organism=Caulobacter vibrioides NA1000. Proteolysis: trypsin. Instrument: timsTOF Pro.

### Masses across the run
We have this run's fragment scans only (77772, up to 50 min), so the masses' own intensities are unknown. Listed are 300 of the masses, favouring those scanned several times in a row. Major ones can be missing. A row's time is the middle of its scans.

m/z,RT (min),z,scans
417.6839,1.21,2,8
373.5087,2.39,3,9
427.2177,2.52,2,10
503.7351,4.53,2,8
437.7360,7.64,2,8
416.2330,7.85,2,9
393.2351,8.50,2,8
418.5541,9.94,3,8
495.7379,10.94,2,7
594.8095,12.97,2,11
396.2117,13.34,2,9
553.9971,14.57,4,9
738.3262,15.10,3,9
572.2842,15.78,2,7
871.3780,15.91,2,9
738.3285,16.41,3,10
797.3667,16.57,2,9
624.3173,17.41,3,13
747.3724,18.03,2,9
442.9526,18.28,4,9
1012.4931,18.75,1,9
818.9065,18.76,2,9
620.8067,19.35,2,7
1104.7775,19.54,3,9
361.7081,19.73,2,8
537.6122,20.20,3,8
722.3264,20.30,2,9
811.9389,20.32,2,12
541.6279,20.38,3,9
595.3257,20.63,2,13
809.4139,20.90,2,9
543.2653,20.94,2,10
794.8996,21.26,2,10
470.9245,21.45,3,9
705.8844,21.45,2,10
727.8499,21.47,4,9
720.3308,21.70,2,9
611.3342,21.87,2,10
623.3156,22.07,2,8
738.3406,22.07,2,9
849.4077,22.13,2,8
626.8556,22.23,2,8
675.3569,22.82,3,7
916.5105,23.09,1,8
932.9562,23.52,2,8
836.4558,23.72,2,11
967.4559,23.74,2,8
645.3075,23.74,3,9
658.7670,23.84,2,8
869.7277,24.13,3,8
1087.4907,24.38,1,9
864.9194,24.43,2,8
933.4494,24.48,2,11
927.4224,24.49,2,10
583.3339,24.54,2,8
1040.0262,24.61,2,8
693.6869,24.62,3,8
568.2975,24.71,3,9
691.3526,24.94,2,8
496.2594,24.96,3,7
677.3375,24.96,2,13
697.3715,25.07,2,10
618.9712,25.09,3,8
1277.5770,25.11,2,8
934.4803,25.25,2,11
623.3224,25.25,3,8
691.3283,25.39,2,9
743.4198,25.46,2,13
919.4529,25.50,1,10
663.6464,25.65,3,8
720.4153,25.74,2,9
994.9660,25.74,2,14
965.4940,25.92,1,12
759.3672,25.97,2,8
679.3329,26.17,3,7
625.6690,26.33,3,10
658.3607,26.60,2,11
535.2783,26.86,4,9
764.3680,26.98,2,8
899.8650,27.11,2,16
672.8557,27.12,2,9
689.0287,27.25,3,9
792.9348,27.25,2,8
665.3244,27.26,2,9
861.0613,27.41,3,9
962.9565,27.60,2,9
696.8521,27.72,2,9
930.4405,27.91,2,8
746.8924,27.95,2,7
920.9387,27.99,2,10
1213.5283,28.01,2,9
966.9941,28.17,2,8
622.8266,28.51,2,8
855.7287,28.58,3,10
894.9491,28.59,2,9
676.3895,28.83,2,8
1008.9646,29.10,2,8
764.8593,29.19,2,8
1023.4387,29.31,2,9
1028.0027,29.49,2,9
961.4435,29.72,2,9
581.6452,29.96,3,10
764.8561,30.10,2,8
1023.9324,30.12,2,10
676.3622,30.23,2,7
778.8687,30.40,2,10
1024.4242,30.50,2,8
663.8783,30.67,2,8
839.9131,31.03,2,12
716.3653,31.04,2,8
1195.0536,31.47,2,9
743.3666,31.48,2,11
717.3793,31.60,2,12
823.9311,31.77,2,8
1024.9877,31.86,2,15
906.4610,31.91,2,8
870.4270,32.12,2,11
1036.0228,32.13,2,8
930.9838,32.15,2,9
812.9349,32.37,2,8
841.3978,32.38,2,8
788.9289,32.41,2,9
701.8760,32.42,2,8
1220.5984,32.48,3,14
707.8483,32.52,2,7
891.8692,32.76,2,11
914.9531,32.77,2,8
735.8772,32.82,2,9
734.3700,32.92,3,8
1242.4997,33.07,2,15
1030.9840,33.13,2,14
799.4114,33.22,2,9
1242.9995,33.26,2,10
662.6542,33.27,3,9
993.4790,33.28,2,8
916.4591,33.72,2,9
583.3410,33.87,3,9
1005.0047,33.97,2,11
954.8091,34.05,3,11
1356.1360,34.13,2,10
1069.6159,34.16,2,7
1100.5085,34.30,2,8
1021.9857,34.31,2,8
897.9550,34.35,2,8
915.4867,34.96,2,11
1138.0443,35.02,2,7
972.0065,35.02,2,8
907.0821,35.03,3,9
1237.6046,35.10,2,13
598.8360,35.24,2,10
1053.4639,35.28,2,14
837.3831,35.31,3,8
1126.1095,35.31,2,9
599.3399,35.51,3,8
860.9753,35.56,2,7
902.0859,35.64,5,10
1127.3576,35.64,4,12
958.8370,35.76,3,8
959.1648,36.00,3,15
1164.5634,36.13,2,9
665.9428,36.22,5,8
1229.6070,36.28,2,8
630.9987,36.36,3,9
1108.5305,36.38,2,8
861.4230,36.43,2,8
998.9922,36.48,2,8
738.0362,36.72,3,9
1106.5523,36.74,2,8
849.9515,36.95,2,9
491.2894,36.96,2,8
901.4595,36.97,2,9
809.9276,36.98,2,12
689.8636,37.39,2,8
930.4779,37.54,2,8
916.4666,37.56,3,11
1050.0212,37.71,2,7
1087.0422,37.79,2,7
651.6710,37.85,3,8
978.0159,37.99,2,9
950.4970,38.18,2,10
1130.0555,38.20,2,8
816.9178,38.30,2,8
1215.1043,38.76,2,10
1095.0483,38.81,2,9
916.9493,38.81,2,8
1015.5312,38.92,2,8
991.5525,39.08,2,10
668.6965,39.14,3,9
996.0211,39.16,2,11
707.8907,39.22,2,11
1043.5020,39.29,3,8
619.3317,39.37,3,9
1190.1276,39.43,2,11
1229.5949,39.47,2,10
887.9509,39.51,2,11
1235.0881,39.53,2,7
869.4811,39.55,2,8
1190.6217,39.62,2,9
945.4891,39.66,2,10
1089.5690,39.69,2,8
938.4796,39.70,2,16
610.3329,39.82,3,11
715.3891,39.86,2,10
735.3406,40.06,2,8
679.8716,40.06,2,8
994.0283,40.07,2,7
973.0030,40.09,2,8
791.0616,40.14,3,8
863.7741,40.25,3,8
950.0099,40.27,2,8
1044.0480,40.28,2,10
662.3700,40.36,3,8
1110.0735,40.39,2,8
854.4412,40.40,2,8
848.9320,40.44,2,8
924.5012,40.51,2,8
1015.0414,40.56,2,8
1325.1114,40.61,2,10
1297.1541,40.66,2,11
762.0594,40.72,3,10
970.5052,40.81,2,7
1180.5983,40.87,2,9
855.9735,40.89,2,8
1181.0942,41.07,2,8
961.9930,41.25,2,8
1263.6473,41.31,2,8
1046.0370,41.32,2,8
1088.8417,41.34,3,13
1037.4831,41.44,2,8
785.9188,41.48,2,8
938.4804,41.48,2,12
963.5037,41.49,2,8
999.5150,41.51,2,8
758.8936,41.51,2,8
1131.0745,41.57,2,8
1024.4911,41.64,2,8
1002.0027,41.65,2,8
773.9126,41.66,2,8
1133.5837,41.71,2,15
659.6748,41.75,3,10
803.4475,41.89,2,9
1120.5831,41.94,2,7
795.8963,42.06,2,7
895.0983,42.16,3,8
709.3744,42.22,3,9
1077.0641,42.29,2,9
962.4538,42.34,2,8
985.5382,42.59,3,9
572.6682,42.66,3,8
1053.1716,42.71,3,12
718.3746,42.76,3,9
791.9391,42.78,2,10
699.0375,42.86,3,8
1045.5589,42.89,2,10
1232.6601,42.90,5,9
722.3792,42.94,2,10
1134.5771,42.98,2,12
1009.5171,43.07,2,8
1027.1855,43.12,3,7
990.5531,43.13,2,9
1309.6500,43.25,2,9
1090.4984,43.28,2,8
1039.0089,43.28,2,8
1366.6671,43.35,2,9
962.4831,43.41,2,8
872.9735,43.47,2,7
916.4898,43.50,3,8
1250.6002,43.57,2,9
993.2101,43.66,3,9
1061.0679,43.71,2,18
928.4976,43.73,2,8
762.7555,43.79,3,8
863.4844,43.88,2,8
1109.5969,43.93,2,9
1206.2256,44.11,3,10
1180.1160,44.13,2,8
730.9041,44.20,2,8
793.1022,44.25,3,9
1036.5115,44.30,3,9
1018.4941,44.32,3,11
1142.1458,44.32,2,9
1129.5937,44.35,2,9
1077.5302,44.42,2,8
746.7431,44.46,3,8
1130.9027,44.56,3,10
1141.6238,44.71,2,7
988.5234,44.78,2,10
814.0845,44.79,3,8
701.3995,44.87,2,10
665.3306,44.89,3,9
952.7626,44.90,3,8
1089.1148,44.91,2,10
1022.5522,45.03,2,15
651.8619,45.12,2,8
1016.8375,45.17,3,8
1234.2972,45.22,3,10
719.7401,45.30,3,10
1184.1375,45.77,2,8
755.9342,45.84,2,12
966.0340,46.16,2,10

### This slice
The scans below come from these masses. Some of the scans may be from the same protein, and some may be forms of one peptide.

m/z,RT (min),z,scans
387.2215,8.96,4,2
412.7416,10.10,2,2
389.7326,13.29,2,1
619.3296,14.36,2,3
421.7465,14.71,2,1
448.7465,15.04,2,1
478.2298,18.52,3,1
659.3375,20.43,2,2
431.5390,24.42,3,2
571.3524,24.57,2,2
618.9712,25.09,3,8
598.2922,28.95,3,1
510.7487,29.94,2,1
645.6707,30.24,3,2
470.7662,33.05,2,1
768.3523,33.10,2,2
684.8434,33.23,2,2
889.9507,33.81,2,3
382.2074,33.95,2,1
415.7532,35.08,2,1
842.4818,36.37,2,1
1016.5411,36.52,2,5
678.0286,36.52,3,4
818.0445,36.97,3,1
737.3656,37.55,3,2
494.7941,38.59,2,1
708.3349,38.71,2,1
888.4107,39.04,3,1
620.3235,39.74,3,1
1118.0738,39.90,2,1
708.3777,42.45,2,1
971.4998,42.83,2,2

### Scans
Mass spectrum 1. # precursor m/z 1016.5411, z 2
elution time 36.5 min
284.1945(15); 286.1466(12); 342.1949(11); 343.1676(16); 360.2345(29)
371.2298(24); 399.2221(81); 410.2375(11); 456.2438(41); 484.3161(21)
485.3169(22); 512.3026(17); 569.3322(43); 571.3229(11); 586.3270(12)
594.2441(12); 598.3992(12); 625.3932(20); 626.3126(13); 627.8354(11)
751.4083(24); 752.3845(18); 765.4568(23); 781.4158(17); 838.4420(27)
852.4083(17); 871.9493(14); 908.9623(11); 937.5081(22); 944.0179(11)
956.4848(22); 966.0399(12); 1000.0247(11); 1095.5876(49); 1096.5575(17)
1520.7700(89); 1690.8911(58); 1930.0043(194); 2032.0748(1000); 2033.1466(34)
Candidate sequences:
* IIDGLGPDGVSAVSYEVGKR (99%)
Peak identities:
* 360.23 = y3
* 371.23 = a4
* 399.22 = b4
* 484.32 = a5
* 512.30 = b5
* 569.33 = b6
* 571.32 = y5-NH3
* 751.41 = y6
* 752.38 = y15-NH3++
* 781.42 = b8
* 838.44 = b9
* 937.51 = b10
* 1095.59 = b12
* 1520.77 = y15
* 1690.89 = y17
* 2032.07 = parent

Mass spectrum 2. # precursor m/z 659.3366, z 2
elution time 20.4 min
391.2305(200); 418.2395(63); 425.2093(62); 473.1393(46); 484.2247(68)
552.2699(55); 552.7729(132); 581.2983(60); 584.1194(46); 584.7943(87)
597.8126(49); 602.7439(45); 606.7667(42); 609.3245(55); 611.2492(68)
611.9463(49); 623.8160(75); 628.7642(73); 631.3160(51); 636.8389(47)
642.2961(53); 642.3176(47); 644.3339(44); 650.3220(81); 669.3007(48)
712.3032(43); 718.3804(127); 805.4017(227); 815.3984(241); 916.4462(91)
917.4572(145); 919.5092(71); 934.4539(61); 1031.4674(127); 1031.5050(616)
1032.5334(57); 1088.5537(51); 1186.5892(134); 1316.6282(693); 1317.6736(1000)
Candidate sequences:
* ASKPESPTEPFK (99%)
Peak identities:
* 391.23 = y3
* 623.82 = y11++
* 650.32 = parent-H2O++
* 718.38 = y6
* 805.40 = y7
* 916.45 = y8-H2O
* 934.45 = y8
* 1031.51 = y9
* 1317.67 = parent

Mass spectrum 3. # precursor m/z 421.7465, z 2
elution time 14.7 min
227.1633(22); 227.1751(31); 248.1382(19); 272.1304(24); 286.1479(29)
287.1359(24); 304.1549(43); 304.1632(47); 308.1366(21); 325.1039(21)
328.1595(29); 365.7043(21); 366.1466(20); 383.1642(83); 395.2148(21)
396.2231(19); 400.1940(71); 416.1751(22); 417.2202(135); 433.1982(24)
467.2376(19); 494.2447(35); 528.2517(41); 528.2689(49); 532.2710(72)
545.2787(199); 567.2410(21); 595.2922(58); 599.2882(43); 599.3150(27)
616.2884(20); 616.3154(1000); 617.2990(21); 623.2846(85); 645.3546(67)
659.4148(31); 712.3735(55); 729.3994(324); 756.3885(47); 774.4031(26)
Candidate sequences:
* LLAQQNR (99%)
Peak identities:
* 227.18 = b2
* 328.16 = AQQ internal
* 400.19 = y3-NH3
* 417.22 = y3
* 528.25 = y4-NH3
* 545.28 = y4
* 599.29 = y5-NH3
* 616.32 = y5
* 712.37 = y6-NH3
* 729.40 = y6

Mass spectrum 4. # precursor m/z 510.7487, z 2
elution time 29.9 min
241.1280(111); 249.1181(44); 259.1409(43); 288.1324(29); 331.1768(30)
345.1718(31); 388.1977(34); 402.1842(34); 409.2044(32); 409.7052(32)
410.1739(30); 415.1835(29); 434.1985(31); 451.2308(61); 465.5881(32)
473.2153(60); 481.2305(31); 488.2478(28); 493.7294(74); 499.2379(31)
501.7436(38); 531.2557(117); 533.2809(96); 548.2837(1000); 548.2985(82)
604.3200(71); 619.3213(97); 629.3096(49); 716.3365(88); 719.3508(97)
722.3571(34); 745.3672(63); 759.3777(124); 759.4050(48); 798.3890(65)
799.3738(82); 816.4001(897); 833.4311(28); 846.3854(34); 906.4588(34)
Candidate sequences: none found

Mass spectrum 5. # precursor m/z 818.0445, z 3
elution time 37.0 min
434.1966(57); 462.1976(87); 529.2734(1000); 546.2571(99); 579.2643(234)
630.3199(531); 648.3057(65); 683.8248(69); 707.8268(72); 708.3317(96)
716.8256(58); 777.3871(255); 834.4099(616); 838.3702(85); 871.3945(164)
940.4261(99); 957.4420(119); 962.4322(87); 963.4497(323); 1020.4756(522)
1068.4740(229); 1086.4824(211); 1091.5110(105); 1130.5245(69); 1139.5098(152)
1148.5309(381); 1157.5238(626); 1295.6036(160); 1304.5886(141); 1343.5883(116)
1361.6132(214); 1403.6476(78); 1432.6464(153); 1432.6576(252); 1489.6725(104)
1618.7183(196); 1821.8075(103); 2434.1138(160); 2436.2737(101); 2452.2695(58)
Candidate sequences:
* DLHVGADYSQAFGAGEGFTPEQR (99%)
Peak identities:
* 529.27 = y4
* 546.26 = y10++
* 579.26 = b11++
* 630.32 = y5
* 648.31 = y12++
* 683.82 = y13++
* 707.83 = b14-H2O++
* 708.33 = b7
* 716.83 = b14++
* 777.39 = y6
* 834.41 = y7
* 838.37 = b17++
* 871.39 = b8
* 940.43 = b9-H2O
* 962.43 = b19++
* 963.45 = y8
* 1020.48 = y9
* 1068.47 = b10-H2O
* 1086.48 = b10
* 1091.51 = y10
* 1130.52 = y11-H2O
* 1139.51 = b22++
* 1148.53 = y11
* 1157.52 = b11
* 1295.60 = y12
* 1304.59 = b12
* 1343.59 = b13-H2O
* 1361.61 = b13
* 1432.65 = b14
* 1489.67 = b15
* 1618.72 = b16

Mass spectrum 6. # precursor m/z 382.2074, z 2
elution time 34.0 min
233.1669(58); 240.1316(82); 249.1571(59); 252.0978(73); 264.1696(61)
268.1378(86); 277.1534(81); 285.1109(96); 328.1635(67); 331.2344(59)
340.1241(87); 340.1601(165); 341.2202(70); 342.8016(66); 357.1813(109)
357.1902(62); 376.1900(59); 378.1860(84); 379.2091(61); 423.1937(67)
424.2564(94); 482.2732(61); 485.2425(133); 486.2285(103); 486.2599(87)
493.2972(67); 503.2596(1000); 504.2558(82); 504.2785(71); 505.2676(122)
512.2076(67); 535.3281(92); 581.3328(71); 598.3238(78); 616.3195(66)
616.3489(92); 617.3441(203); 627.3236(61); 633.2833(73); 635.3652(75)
Candidate sequences: no confident match

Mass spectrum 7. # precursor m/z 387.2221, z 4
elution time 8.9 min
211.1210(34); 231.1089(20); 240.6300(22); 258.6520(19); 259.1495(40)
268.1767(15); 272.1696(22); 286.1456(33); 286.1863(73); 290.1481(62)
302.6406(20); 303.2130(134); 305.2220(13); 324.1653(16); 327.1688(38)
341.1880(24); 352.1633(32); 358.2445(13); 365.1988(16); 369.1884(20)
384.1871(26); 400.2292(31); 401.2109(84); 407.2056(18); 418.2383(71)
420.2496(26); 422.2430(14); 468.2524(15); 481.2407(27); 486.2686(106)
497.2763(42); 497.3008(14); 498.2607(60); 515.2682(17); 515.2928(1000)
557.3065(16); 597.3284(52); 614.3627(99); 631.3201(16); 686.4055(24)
Candidate sequences: unassigned

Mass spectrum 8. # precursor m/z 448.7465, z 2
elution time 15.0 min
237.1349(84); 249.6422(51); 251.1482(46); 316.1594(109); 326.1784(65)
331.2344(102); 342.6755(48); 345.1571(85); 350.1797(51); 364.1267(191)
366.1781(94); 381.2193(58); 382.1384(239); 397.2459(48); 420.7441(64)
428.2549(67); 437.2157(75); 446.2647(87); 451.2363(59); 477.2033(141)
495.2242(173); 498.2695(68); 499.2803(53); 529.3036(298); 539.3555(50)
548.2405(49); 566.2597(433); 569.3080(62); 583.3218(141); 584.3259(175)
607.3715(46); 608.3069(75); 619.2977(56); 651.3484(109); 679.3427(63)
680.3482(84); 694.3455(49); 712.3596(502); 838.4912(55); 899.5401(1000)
Candidate sequences:
* AIEHDLAK (99%)
Peak identities:
* 331.23 = y3
* 364.13 = EHD-H2O internal
* 366.18 = HDL internal
* 382.14 = EHD internal
* 428.25 = y4-H2O
* 437.22 = HDLA internal
* 446.26 = y4
* 451.24 = b4
* 495.22 = IEHD internal
* 548.24 = b5-H2O
* 566.26 = b5
* 583.32 = y5
* 651.35 = a6
* 679.34 = b6
* 694.35 = y6-H2O
* 712.36 = y6

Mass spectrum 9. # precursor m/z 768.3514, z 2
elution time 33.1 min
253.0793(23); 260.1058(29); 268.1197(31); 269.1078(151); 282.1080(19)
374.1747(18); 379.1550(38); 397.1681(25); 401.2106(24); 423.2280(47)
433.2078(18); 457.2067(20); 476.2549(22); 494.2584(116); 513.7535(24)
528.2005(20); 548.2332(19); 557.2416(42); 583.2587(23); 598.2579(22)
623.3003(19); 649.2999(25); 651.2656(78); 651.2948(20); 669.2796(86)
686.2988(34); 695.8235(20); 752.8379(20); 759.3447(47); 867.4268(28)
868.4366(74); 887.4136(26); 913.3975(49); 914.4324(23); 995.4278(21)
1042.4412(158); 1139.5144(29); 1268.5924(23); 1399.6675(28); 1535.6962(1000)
Candidate sequences:
* HMQGGASPFEAFEK (90%)
Peak identities:
* 269.11 = b2
* 374.17 = PFE internal
* 379.16 = b3-H2O
* 397.17 = b3
* 423.23 = y3
* 457.21 = b9++
* 476.25 = y4-H2O
* 494.26 = y4
* 548.23 = b11-H2O++
* 557.24 = b11++
* 623.30 = y5
* 651.27 = b7-H2O
* 669.28 = b7
* 686.30 = b13-H2O++
* 759.34 = parent-H2O++
* 867.43 = y7
* 913.40 = b9
* 1042.44 = b10
* 1139.51 = y11
* 1535.70 = parent

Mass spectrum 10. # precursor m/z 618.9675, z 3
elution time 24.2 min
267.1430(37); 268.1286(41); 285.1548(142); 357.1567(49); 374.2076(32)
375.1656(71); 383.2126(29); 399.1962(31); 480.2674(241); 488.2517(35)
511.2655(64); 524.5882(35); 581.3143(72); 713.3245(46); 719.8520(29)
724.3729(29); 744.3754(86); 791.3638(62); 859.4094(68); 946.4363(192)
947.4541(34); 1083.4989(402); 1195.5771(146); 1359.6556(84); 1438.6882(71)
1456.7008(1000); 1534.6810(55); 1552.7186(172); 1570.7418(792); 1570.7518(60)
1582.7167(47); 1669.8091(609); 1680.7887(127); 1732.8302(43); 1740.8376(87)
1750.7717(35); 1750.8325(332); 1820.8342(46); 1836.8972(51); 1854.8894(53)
Candidate sequences:
* NAVNPYLHSDYTPAHR (99%)
Peak identities:
* 267.14 = b3-H2O
* 268.13 = b3-NH3
* 285.15 = b3
* 374.21 = PYL internal
* 375.17 = NPY internal
* 383.21 = y3
* 399.20 = b4
* 480.27 = y4
* 488.25 = NPYL internal
* 511.27 = PYLH internal
* 581.31 = y5
* 713.32 = PYLHSD internal
* 719.85 = y12-H2O++
* 744.38 = y6
* 859.41 = y7
* 946.44 = y8
* 1083.50 = y9
* 1359.66 = y11
* 1438.69 = y12-H2O
* 1456.70 = y12
* 1552.72 = y13-H2O
* 1570.74 = y13
* 1669.81 = y14
* 1680.79 = b15
* 1740.84 = y15
* 1854.89 = parent

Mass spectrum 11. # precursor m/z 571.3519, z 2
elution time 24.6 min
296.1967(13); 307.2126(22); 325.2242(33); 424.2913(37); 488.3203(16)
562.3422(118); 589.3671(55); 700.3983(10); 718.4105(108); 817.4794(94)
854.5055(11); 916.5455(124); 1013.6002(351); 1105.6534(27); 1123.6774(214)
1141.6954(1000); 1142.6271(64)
Candidate sequences:
* KPVVETTVLR (99%)
Peak identities:
* 296.20 = PVV internal
* 307.21 = b3-H2O
* 325.22 = b3
* 424.29 = b4
* 488.32 = y4
* 562.34 = parent-H2O++
* 589.37 = y5
* 700.40 = y6-H2O
* 718.41 = y6
* 817.48 = y7
* 854.51 = b8
* 916.55 = y8
* 1013.60 = y9
* 1141.70 = parent

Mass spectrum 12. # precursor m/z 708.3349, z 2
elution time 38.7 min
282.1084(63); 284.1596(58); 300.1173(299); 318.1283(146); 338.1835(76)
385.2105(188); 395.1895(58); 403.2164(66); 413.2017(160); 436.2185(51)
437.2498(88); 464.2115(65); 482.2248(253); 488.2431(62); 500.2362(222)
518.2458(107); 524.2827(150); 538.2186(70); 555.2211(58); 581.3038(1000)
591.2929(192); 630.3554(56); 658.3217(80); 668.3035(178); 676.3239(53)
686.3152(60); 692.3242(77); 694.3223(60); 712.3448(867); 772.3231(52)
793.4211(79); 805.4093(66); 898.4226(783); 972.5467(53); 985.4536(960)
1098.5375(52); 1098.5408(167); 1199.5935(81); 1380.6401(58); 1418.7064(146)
Candidate sequences:
* ESTLSWMGSVYR (99%)
Peak identities:
* 300.12 = b3-H2O
* 318.13 = b3
* 338.18 = y2
* 413.20 = b4-H2O
* 437.25 = y3
* 500.24 = b5-H2O
* 518.25 = b5
* 524.28 = y4
* 581.30 = y5
* 591.29 = y10-H2O++
* 686.32 = b6-H2O
* 712.34 = y6
* 898.42 = y7
* 985.45 = y8
* 1098.54 = y9
* 1199.59 = y10

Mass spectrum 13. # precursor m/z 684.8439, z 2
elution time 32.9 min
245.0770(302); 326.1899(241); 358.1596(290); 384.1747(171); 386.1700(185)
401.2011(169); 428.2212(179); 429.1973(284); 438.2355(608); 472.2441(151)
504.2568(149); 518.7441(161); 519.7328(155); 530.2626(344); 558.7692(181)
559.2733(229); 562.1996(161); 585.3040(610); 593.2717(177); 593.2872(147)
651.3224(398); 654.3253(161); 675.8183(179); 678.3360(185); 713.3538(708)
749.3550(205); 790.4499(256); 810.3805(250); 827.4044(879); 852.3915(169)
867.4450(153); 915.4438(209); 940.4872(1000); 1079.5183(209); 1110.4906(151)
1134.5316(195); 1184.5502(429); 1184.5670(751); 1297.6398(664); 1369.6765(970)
Candidate sequences: no reliable match

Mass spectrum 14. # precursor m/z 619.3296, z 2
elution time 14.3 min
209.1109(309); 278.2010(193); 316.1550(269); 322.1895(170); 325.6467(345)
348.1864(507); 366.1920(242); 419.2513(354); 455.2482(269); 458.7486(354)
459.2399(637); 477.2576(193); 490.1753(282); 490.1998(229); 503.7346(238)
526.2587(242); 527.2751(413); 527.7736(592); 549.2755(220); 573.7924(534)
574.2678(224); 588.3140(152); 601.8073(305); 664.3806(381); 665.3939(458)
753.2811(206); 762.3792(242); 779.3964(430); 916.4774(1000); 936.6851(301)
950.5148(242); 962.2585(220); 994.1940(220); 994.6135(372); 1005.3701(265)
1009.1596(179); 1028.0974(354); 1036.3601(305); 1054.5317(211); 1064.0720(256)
Candidate sequences:
* LAHHDPLAHAR (90%)
Peak identities:
* 322.19 = b3
* 366.19 = y3-NH3
* 458.75 = y8++
* 459.24 = b4
* 527.28 = y9++
* 574.27 = b5
* 664.38 = y6
* 762.38 = y7-NH3
* 916.48 = y8

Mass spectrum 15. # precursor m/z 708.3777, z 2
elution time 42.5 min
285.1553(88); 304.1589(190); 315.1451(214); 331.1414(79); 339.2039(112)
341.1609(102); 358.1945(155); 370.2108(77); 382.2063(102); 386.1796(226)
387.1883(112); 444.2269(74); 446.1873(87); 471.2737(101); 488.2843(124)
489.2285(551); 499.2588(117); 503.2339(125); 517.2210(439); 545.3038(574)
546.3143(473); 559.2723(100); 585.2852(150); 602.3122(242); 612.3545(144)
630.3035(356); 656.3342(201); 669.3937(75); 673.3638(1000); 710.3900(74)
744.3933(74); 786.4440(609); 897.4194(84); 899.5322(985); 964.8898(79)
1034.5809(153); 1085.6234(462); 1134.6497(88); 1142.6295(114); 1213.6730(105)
Candidate sequences:
* MAAGWILQGALER (99%)
Peak identities:
* 304.16 = y2
* 315.15 = AGW internal
* 331.14 = b4
* 370.21 = LQGA internal
* 386.18 = AAGW internal
* 488.28 = y4
* 489.23 = a5
* 517.22 = b5
* 545.30 = y5
* 602.31 = a6
* 630.30 = b6
* 656.33 = y6-NH3
* 673.36 = y6
* 786.44 = y7
* 899.53 = y8
* 1085.62 = y9
* 1142.63 = y10
* 1213.67 = y11

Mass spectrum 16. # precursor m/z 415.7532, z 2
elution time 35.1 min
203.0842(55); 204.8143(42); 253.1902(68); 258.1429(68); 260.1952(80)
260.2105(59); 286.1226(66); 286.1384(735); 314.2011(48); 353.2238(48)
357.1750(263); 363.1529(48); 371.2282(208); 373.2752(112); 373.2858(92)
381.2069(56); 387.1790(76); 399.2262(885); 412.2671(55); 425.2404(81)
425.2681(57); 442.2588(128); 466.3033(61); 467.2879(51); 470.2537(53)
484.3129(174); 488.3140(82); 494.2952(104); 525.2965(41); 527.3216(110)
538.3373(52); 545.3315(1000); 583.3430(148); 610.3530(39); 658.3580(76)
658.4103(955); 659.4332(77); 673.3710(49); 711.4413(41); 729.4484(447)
Candidate sequences:
* TALGDLIK (99%)
Peak identities:
* 260.20 = y2
* 286.14 = LGD internal
* 357.18 = ALGD internal
* 373.29 = y3
* 399.23 = LGDL internal
* 488.31 = y4
* 527.32 = y5-H2O
* 545.33 = y5
* 658.41 = y6
* 711.44 = y7-H2O
* 729.45 = y7

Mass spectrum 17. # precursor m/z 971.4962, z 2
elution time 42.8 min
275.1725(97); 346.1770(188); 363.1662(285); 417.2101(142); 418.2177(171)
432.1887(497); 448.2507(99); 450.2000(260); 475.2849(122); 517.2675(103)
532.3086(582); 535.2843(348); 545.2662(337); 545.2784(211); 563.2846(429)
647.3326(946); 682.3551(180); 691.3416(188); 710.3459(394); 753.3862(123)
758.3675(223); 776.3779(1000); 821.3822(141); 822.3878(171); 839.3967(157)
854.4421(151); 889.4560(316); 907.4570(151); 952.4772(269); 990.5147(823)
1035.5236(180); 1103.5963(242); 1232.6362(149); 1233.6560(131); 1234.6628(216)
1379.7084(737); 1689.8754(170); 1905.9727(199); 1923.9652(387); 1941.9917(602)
Candidate sequences: no peptide assigned
Part of the spectrum fits: YAQSLFELTIENGSLQK (2+), giving y2 275.17, b3 363.17, b4 450.20, y4 475.28, y5 532.31, b5 563.28, b6 710.35, b7 839.40, b8 952.48

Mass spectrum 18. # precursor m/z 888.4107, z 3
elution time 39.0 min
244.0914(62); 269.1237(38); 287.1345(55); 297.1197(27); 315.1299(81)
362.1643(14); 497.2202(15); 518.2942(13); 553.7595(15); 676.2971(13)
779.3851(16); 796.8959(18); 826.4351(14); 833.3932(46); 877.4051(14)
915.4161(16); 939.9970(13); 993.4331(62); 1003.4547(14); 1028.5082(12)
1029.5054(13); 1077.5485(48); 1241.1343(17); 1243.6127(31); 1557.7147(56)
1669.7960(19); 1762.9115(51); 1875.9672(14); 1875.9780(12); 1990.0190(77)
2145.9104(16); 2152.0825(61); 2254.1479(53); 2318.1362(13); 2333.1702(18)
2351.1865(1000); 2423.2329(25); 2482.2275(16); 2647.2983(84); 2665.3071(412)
Candidate sequences:
* IFTTAHDEIVDAEDLC[Carbamidomethyl]DAEELTR (90%)
Peak identities:
* 497.22 = y8++
* 518.29 = y4
* 553.76 = y9++
* 833.39 = y7
* 915.42 = b8
* 993.43 = y8
* 1028.51 = b9
* 1029.51 = b9 isotope
* 1557.71 = b14
* 2145.91 = b19
Apparently also in the isolation window: ADGAPTYNLAVVVDDHDMGVTHVIR (3+), giving b3 244.09, b4 315.13, b7 676.30, y17 1875.98, y18 1990.02, y21 2351.19

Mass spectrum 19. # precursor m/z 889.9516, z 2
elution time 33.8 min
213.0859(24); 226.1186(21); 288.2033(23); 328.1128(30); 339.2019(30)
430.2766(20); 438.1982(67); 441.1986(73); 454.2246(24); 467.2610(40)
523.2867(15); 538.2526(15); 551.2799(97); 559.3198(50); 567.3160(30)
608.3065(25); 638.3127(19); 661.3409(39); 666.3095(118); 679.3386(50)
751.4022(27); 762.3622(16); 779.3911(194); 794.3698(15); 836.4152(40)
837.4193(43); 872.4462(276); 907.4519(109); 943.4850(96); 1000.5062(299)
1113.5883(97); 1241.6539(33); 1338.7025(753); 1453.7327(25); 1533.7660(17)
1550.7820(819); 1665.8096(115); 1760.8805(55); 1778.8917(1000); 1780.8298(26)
Candidate sequences:
* IDPDPQLGAPTDEAAIR (99%)
Peak identities:
* 213.09 = DP internal
* 226.12 = PQ internal
* 288.20 = y2
* 328.11 = DPD internal
* 339.20 = PQL internal
* 430.28 = y4
* 438.20 = PDPQ internal
* 441.20 = b4
* 467.26 = PQLGA internal
* 538.25 = b5
* 551.28 = PDPQL internal
* 559.32 = y5
* 608.31 = PDPQLG internal
* 638.31 = a6
* 661.34 = y13-NH3++
* 666.31 = b6
* 751.40 = a7
* 762.36 = b7-NH3
* 779.39 = b7
* 836.42 = b8
* 837.42 = b8 isotope
* 872.45 = y8
* 907.45 = b9
* 943.49 = y9
* 1000.51 = y10
* 1113.59 = y11
* 1241.65 = y12
* 1338.70 = y13
* 1453.73 = y14
* 1533.77 = y15-NH3
* 1550.78 = y15
* 1665.81 = y16
* 1778.89 = parent

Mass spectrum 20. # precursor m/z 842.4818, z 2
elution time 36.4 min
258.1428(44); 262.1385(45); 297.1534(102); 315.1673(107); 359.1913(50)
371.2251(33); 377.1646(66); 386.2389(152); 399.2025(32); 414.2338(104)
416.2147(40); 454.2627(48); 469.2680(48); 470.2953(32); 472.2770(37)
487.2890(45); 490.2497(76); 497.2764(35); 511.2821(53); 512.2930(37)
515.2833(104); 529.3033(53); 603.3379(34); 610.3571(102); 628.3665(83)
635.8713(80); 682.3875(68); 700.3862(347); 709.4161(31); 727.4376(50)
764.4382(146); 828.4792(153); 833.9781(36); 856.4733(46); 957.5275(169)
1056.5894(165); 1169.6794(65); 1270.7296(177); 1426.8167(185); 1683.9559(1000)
Candidate sequences:
* GVTGVTLVEKPLLDDK (99%)
Peak identities:
* 258.14 = b3
* 262.14 = y2
* 297.15 = b4-H2O
* 315.17 = b4
* 359.19 = TGVT internal
* 377.16 = y3
* 386.24 = a5
* 414.23 = b5
* 454.26 = VEKP internal
* 470.30 = LVEK internal
* 487.29 = a6
* 490.25 = y4
* 497.28 = b6-H2O
* 515.28 = b6
* 603.34 = y5
* 610.36 = b7-H2O
* 628.37 = b7
* 635.87 = y11++
* 682.39 = y6-H2O
* 700.39 = y6
* 709.42 = b8-H2O
* 727.44 = b8
* 764.44 = y14++
* 828.48 = y7
* 833.98 = parent-NH3++
* 856.47 = b9
* 957.53 = y8
* 1056.59 = y9
* 1169.68 = y10
* 1270.73 = y11
* 1426.82 = y13
* 1683.96 = parent

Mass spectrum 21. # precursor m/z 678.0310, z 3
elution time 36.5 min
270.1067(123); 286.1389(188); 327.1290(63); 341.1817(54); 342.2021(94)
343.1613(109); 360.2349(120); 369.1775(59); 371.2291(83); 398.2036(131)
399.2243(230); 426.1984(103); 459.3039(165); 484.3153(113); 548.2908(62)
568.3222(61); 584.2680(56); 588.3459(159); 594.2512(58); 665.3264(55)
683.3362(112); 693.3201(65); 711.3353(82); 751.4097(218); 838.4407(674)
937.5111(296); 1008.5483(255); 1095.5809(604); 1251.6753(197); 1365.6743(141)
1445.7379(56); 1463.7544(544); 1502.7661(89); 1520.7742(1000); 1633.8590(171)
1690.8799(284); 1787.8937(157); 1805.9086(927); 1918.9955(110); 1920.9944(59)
The same neutral mass as scan 1, at another charge and at about the same time. The peaks in common include scan 1's b4, b9, b10, b12, y3, y6, y15 and y17.
Candidate sequences:
* IIDGLGPDGVSAVSYEVGKR (99%)
Peak identities:
* 270.11 = GPD internal
* 286.14 = IDG internal
* 327.13 = GPDG internal
* 342.20 = b3
* 343.16 = DGLG internal
* 360.23 = y3
* 369.18 = PDGV internal
* 371.23 = a4
* 399.22 = b4
* 459.30 = y4
* 548.29 = y10++
* 588.35 = y5
* 751.41 = y6
* 838.44 = b9
* 937.51 = b10
* 1008.55 = y9
* 1095.58 = b12
* 1251.68 = y12
* 1445.74 = y14-H2O
* 1463.75 = y14
* 1502.77 = y15-H2O
* 1520.77 = y15
* 1633.86 = y16
* 1690.88 = y17
* 1787.89 = y18-H2O
* 1805.91 = y18
* 1919.00 = y19

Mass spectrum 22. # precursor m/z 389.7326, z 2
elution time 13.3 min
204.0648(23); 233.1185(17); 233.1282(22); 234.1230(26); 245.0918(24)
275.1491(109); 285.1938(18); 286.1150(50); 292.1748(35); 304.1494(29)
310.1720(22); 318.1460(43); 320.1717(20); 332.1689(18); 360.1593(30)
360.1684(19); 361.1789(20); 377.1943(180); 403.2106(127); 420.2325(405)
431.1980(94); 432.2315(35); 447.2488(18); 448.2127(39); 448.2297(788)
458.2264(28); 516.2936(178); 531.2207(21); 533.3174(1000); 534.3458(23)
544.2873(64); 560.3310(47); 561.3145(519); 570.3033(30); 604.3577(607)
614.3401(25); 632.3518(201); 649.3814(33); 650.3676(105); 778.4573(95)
Candidate sequences:
* RYGALAK (95%)
Peak identities:
* 292.17 = a2
* 320.17 = b2
* 360.17 = b3-NH3
* 377.19 = b3
* 420.23 = a4
* 448.23 = b4
* 533.32 = a5
* 544.29 = b5-NH3
* 561.31 = b5
* 604.36 = a6
* 614.34 = b6-H2O
* 632.35 = b6
* 778.46 = parent

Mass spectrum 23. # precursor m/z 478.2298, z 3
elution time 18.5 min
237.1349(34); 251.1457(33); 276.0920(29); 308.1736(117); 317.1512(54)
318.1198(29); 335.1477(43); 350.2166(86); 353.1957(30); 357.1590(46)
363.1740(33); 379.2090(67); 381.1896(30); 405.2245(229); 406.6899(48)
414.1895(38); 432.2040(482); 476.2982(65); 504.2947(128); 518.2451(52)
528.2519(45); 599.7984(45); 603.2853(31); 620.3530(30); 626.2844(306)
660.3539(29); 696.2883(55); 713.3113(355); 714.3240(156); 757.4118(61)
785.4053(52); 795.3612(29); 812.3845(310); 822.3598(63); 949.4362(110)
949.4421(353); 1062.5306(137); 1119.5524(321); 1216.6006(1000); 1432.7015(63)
Candidate sequences:
* DTPGIHVSGHPC[Carbamidomethyl]R (99%)
Peak identities:
* 237.13 = HV internal
* 308.17 = GIH internal
* 318.12 = y2-NH3
* 335.15 = y2
* 350.22 = IHV internal
* 357.16 = y6++
* 381.19 = HVSG internal
* 405.22 = PGIH internal
* 406.69 = y7++
* 414.19 = y3-H2O
* 432.20 = y3
* 504.29 = PGIHV internal
* 599.80 = y11-H2O++
* 603.29 = b6-H2O
* 626.28 = y5
* 696.29 = y6-NH3
* 713.31 = y6
* 795.36 = y7-NH3
* 812.38 = y7
* 949.44 = y8
* 1062.53 = y9
* 1119.55 = y10
* 1216.60 = y11

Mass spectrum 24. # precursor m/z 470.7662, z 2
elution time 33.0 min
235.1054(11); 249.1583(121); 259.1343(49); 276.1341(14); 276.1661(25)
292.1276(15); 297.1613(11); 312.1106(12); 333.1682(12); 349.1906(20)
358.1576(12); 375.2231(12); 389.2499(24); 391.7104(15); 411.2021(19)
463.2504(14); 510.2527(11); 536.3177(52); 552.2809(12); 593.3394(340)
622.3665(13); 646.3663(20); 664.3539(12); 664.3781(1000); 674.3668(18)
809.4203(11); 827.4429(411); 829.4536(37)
Candidate sequences:
* IYAGFITR (99%)
Peak identities:
* 235.11 = YA internal
* 249.16 = a2
* 276.13 = AGF internal
* 276.17 = y2
* 292.13 = YAG internal
* 389.25 = y3
* 536.32 = y4
* 552.28 = b5
* 593.34 = y5
* 646.37 = y6-H2O
* 664.38 = y6
* 827.44 = y7

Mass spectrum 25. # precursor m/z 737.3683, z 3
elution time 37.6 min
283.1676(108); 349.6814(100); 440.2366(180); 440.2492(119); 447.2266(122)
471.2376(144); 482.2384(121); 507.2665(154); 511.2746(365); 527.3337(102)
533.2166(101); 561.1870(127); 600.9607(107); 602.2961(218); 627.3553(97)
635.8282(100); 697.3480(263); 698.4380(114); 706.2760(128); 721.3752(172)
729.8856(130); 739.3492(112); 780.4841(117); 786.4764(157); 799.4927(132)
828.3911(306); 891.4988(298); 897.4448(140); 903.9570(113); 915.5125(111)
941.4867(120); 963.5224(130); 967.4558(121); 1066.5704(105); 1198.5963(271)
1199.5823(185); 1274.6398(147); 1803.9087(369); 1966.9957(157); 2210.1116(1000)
Candidate sequences:
* EGLLKENIDGEALMWAHQR (90%)
Peak identities:
* 440.24 = y3
* 440.25 = b8-H2O++
* 471.24 = y7++
* 511.27 = y4
* 697.35 = y5
* 828.39 = y6
* 941.49 = y7
* 1198.60 = b11
* 2210.11 = parent

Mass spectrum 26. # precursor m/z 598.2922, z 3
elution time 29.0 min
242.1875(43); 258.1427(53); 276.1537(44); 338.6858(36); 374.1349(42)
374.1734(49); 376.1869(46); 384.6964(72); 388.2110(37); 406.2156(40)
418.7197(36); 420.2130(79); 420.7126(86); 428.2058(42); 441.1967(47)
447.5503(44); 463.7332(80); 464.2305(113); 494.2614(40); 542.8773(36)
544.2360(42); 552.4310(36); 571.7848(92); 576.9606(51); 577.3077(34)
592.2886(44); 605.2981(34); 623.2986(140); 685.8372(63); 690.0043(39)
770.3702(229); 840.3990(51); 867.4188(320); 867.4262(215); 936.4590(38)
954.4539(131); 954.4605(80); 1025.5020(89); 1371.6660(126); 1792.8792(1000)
Against scan 9, this peptide measures about 257.17 Da heavier. The peaks in common include that scan's y4, y5 and y7. Shifted by that mass, divided by the ion's charge: that scan's b11++ to 685.84 (b13++ here).
Candidate sequences:
* IKHM[Oxidation]QGGASPFEAFEK (95%)
Peak identities:
* 242.19 = b2
* 258.14 = y2-H2O
* 276.15 = y2
* 374.17 = PFE internal
* 376.19 = b7-NH3++
* 384.70 = b7++
* 420.21 = b8++
* 463.73 = b9++
* 494.26 = y4
* 576.96 = parent-CH4SO+++
* 592.29 = parent-H2O+++
* 605.30 = y5-H2O
* 623.30 = y5
* 685.84 = b13++
* 770.37 = y6
* 840.40 = y15++
* 867.43 = y7
* 936.46 = y8-H2O
* 954.45 = y8
* 1025.50 = y9
* 1792.88 = parent

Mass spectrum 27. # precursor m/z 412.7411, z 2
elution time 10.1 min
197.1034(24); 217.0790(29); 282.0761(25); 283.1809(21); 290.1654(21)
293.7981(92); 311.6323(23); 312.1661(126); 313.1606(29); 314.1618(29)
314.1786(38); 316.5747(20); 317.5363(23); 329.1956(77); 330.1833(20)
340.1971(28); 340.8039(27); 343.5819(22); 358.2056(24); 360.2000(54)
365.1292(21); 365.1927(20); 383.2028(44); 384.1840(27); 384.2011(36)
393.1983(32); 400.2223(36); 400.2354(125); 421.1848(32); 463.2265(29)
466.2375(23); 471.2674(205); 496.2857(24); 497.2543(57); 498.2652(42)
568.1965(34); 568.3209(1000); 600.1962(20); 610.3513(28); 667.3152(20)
Candidate sequences:
* AGKPAAPGR (99%)
Peak identities:
* 312.17 = y3-NH3
* 329.20 = y3
* 340.20 = y7-NH3++
* 383.20 = y4-NH3
* 400.24 = y4
* 471.27 = y5
* 496.29 = b6
* 568.32 = y6

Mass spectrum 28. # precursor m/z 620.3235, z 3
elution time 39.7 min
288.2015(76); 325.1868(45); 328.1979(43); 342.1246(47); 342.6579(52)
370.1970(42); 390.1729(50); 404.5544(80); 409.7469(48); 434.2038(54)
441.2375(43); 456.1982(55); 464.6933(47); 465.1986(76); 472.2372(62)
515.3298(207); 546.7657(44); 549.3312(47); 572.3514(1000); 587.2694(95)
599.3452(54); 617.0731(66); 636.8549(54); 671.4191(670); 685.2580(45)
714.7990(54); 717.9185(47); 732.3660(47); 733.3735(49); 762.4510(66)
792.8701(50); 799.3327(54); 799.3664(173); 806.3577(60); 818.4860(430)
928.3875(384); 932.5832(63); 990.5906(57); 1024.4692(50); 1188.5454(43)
Candidate sequences:
* DKIDDPDEIFVGQVIR (99%)
Peak identities:
* 288.20 = y2
* 342.66 = b6++
* 409.75 = y7++
* 464.69 = b8++
* 472.24 = b4
* 515.33 = y4
* 572.35 = y5
* 587.27 = b5
* 636.85 = y11++
* 671.42 = y6
* 799.33 = b7
* 818.49 = y7
* 928.39 = b8
* 1188.55 = b10

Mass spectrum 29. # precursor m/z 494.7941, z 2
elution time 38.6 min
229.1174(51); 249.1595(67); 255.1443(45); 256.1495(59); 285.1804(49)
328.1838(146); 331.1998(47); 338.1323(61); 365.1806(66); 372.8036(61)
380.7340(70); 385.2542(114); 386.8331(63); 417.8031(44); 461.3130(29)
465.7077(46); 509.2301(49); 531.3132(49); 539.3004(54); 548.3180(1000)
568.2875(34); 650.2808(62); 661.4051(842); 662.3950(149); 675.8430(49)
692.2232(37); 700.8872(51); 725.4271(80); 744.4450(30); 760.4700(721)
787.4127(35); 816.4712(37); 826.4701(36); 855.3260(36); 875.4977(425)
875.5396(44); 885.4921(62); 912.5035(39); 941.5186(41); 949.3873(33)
Candidate sequences:
* IDVTTGRVK (85%)
Peak identities:
* 229.12 = b2
* 328.18 = b3
* 331.20 = y6++
* 380.73 = y7++
* 385.25 = y3-NH3
* 661.41 = y6
* 760.47 = y7
* 875.50 = y8

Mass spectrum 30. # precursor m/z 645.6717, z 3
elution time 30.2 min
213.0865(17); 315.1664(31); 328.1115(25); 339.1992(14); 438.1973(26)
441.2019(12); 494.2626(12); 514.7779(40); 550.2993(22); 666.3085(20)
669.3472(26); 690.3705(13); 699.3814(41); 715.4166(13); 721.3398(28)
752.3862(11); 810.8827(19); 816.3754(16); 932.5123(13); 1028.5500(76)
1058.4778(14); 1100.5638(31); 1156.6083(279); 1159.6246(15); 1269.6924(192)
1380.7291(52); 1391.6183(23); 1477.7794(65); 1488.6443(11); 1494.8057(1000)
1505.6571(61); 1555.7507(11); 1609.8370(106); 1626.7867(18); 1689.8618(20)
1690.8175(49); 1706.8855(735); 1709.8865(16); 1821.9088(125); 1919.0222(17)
Relative to scan 19, the neutral mass is about 156.10 Da heavier. Recurring here: scan 19's b4 and b6. Shifted by that mass: scan 19's y5 to 715.42 (y6 here), y8 to 1028.55 (y9 here), y10 to 1156.61 (y11 here), y11 to 1269.69 (y12 here), y13 to 1494.81 (y14 here).
Candidate sequences:
* IDPDPQLGAPTDEAAIRR (99%)
Peak identities:
* 213.09 = DP internal
* 328.11 = DPD internal
* 438.20 = PDPQ internal
* 441.20 = b4
* 514.78 = y9++
* 550.30 = y10++
* 666.31 = b6
* 690.37 = y13-H2O++
* 699.38 = y13++
* 715.42 = y6
* 1028.55 = y9
* 1156.61 = y11
* 1269.69 = y12
* 1380.73 = y13-NH3
* 1477.78 = y14-NH3
* 1494.81 = y14
* 1609.84 = y15
* 1689.86 = y16-NH3
* 1706.89 = y16
* 1821.91 = y17
Apparently also in the isolation window: SGVAINGFEGGQM[Oxidation]PLHM[Oxidation]R (3+), giving b4 315.17, y5 669.35, y12 1391.62, y13 1505.66

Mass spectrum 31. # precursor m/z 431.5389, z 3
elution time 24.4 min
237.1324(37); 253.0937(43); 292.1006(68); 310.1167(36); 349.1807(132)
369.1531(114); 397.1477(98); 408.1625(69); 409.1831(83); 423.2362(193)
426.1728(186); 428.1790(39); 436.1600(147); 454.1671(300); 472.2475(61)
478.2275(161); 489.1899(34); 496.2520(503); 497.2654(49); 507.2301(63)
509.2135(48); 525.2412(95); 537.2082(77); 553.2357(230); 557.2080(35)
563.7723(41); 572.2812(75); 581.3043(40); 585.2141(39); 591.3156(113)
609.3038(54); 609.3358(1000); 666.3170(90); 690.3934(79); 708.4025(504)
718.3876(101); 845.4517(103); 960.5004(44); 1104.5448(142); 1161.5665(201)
Candidate sequences:
* MGSGDHVIFSSR (99%)
Peak identities:
* 253.09 = DH internal
* 310.12 = GDH internal
* 349.18 = y3
* 397.15 = SGDH internal
* 409.18 = GDHV internal
* 423.24 = y7++
* 496.25 = y4
* 507.23 = b10-H2O++
* 572.28 = y11-H2O++
* 585.21 = b6
* 609.34 = y5
* 690.39 = y6-H2O
* 708.40 = y6
* 845.45 = y7
* 960.50 = y8
* 1104.54 = y10
* 1161.57 = y11

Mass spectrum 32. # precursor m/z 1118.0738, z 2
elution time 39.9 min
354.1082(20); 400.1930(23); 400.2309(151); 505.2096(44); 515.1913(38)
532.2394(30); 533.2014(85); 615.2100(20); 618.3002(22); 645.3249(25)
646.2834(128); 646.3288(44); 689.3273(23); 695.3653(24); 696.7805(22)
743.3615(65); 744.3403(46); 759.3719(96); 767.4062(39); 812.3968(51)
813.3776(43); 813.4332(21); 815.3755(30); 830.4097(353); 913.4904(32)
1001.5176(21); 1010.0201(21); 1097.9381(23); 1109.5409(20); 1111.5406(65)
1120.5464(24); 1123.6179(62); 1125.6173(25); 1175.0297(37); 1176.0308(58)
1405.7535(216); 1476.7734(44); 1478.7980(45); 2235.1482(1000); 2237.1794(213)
Candidate sequences:
* NGDM[Oxidation]VLLAPGQPGIIDEVPAGR (90%)
Peak identities:
* 400.23 = y4
* 505.21 = a5
* 515.19 = b5-H2O
* 533.20 = b5
* 646.28 = b6
* 646.33 = y13-NH3++
* 743.36 = y7
* 759.37 = b7
* 812.40 = b8-H2O
* 813.38 = b8-NH3
* 830.41 = b8
* 1109.54 = parent-NH3++
* 1123.62 = y11
* 1405.75 = y14
* 1476.77 = y15
* 2235.15 = parent

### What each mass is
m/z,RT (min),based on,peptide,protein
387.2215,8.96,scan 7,unlabelled,-
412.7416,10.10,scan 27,AGKPAAPGR,Cobaltochelatase subunit CobT (A0A0H3C7M1)
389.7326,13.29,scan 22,RYGALAK,nuoL
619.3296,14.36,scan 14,LAHHDPLAHAR,Cobaltochelatase subunit CobT (A0A0H3C7M1)
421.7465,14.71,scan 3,LLAQQNR,Cobaltochelatase subunit CobT (A0A0H3C7M1)
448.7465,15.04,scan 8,AIEHDLAK,skgA
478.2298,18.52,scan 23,DTPGIHVSGHPC[Carbamidomethyl]R,Metal-dependent hydrolase (A0A0H3C8R5)
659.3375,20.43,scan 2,ASKPESPTEPFK,Cobaltochelatase subunit CobT (A0A0H3C7M1)
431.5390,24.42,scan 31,MGSGDHVIFSSR,Metal-dependent hydrolase (A0A0H3C8R5)
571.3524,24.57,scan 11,KPVVETTVLR,Metal-dependent hydrolase (A0A0H3C8R5)
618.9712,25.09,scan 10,NAVNPYLHSDYTPAHR,sppA
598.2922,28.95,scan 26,IKHM[Oxidation]QGGASPFEAFEK,sppA
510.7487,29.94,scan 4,unlabelled,-
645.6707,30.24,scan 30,IDPDPQLGAPTDEAAIRR,Metal-dependent hydrolase (A0A0H3C8R5)
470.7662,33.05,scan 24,IYAGFITR,sppA
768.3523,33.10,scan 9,HMQGGASPFEAFEK,sppA
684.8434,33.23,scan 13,unlabelled,-
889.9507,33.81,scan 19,IDPDPQLGAPTDEAAIR,Metal-dependent hydrolase (A0A0H3C8R5)
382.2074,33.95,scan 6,unlabelled,-
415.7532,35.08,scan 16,TALGDLIK,Metal-dependent hydrolase (A0A0H3C8R5)
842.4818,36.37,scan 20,GVTGVTLVEKPLLDDK,fixT
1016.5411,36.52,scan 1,IIDGLGPDGVSAVSYEVGKR,nuoL
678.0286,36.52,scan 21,IIDGLGPDGVSAVSYEVGKR,nuoL
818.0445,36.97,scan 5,DLHVGADYSQAFGAGEGFTPEQR,sppA
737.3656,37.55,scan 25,EGLLKENIDGEALMWAHQR,Cobaltochelatase subunit CobT (A0A0H3C7M1)
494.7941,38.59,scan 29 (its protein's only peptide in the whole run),IDVTTGRVK,Glutamine cyclotransferase (A0A258CWP2) (rests on one peptide)
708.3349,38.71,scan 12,ESTLSWMGSVYR,sppA
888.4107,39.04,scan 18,IFTTAHDEIVDAEDLC[Carbamidomethyl]DAEELTR,Cobaltochelatase subunit CobT (A0A0H3C7M1)
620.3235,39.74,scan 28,DKIDDPDEIFVGQVIR,Potassium binding protein Kbp (A0A0H3C9Z0)
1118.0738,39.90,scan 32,NGDM[Oxidation]VLLAPGQPGIIDEVPAGR,Metal-dependent hydrolase (A0A0H3C8R5)
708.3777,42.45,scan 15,MAAGWILQGALER,CCNA_02521
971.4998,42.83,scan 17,unlabelled,-

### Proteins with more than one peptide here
- Scans 1, 21 and 22: 2 peptides of NADH-quinone oxidoreductase chain L (nuoL, A0A0H3C8S0). These scans cover residues 372-378 and 635-654 of its 686 residues.
- Scans 2, 3, 14, 18, 25 and 27: 6 peptides of Cobaltochelatase subunit CobT (CCNA_00708, A0A0H3C7M1). These scans cover residues 2-13, 73-83, 310-332, 359-365, 465-473 and 502-520 of its 642 residues.
- Scans 5, 9, 10, 12, 24 and 26: 6 peptides of Signal peptide peptidase A (sppA, A0A0H3C8B4). These scans cover residues 190-217, 431-453, 463-470 and 527-542 of its 594 residues.
- Scans 11, 16, 19, 23, 30, 31 and 32: 7 peptides of Metal-dependent hydrolase (CCNA_02012, A0A0H3C8R5). These scans cover residues 171-188, 218-225, 325-336, 364-376, 421-442 and 549-558 of its 559 residues.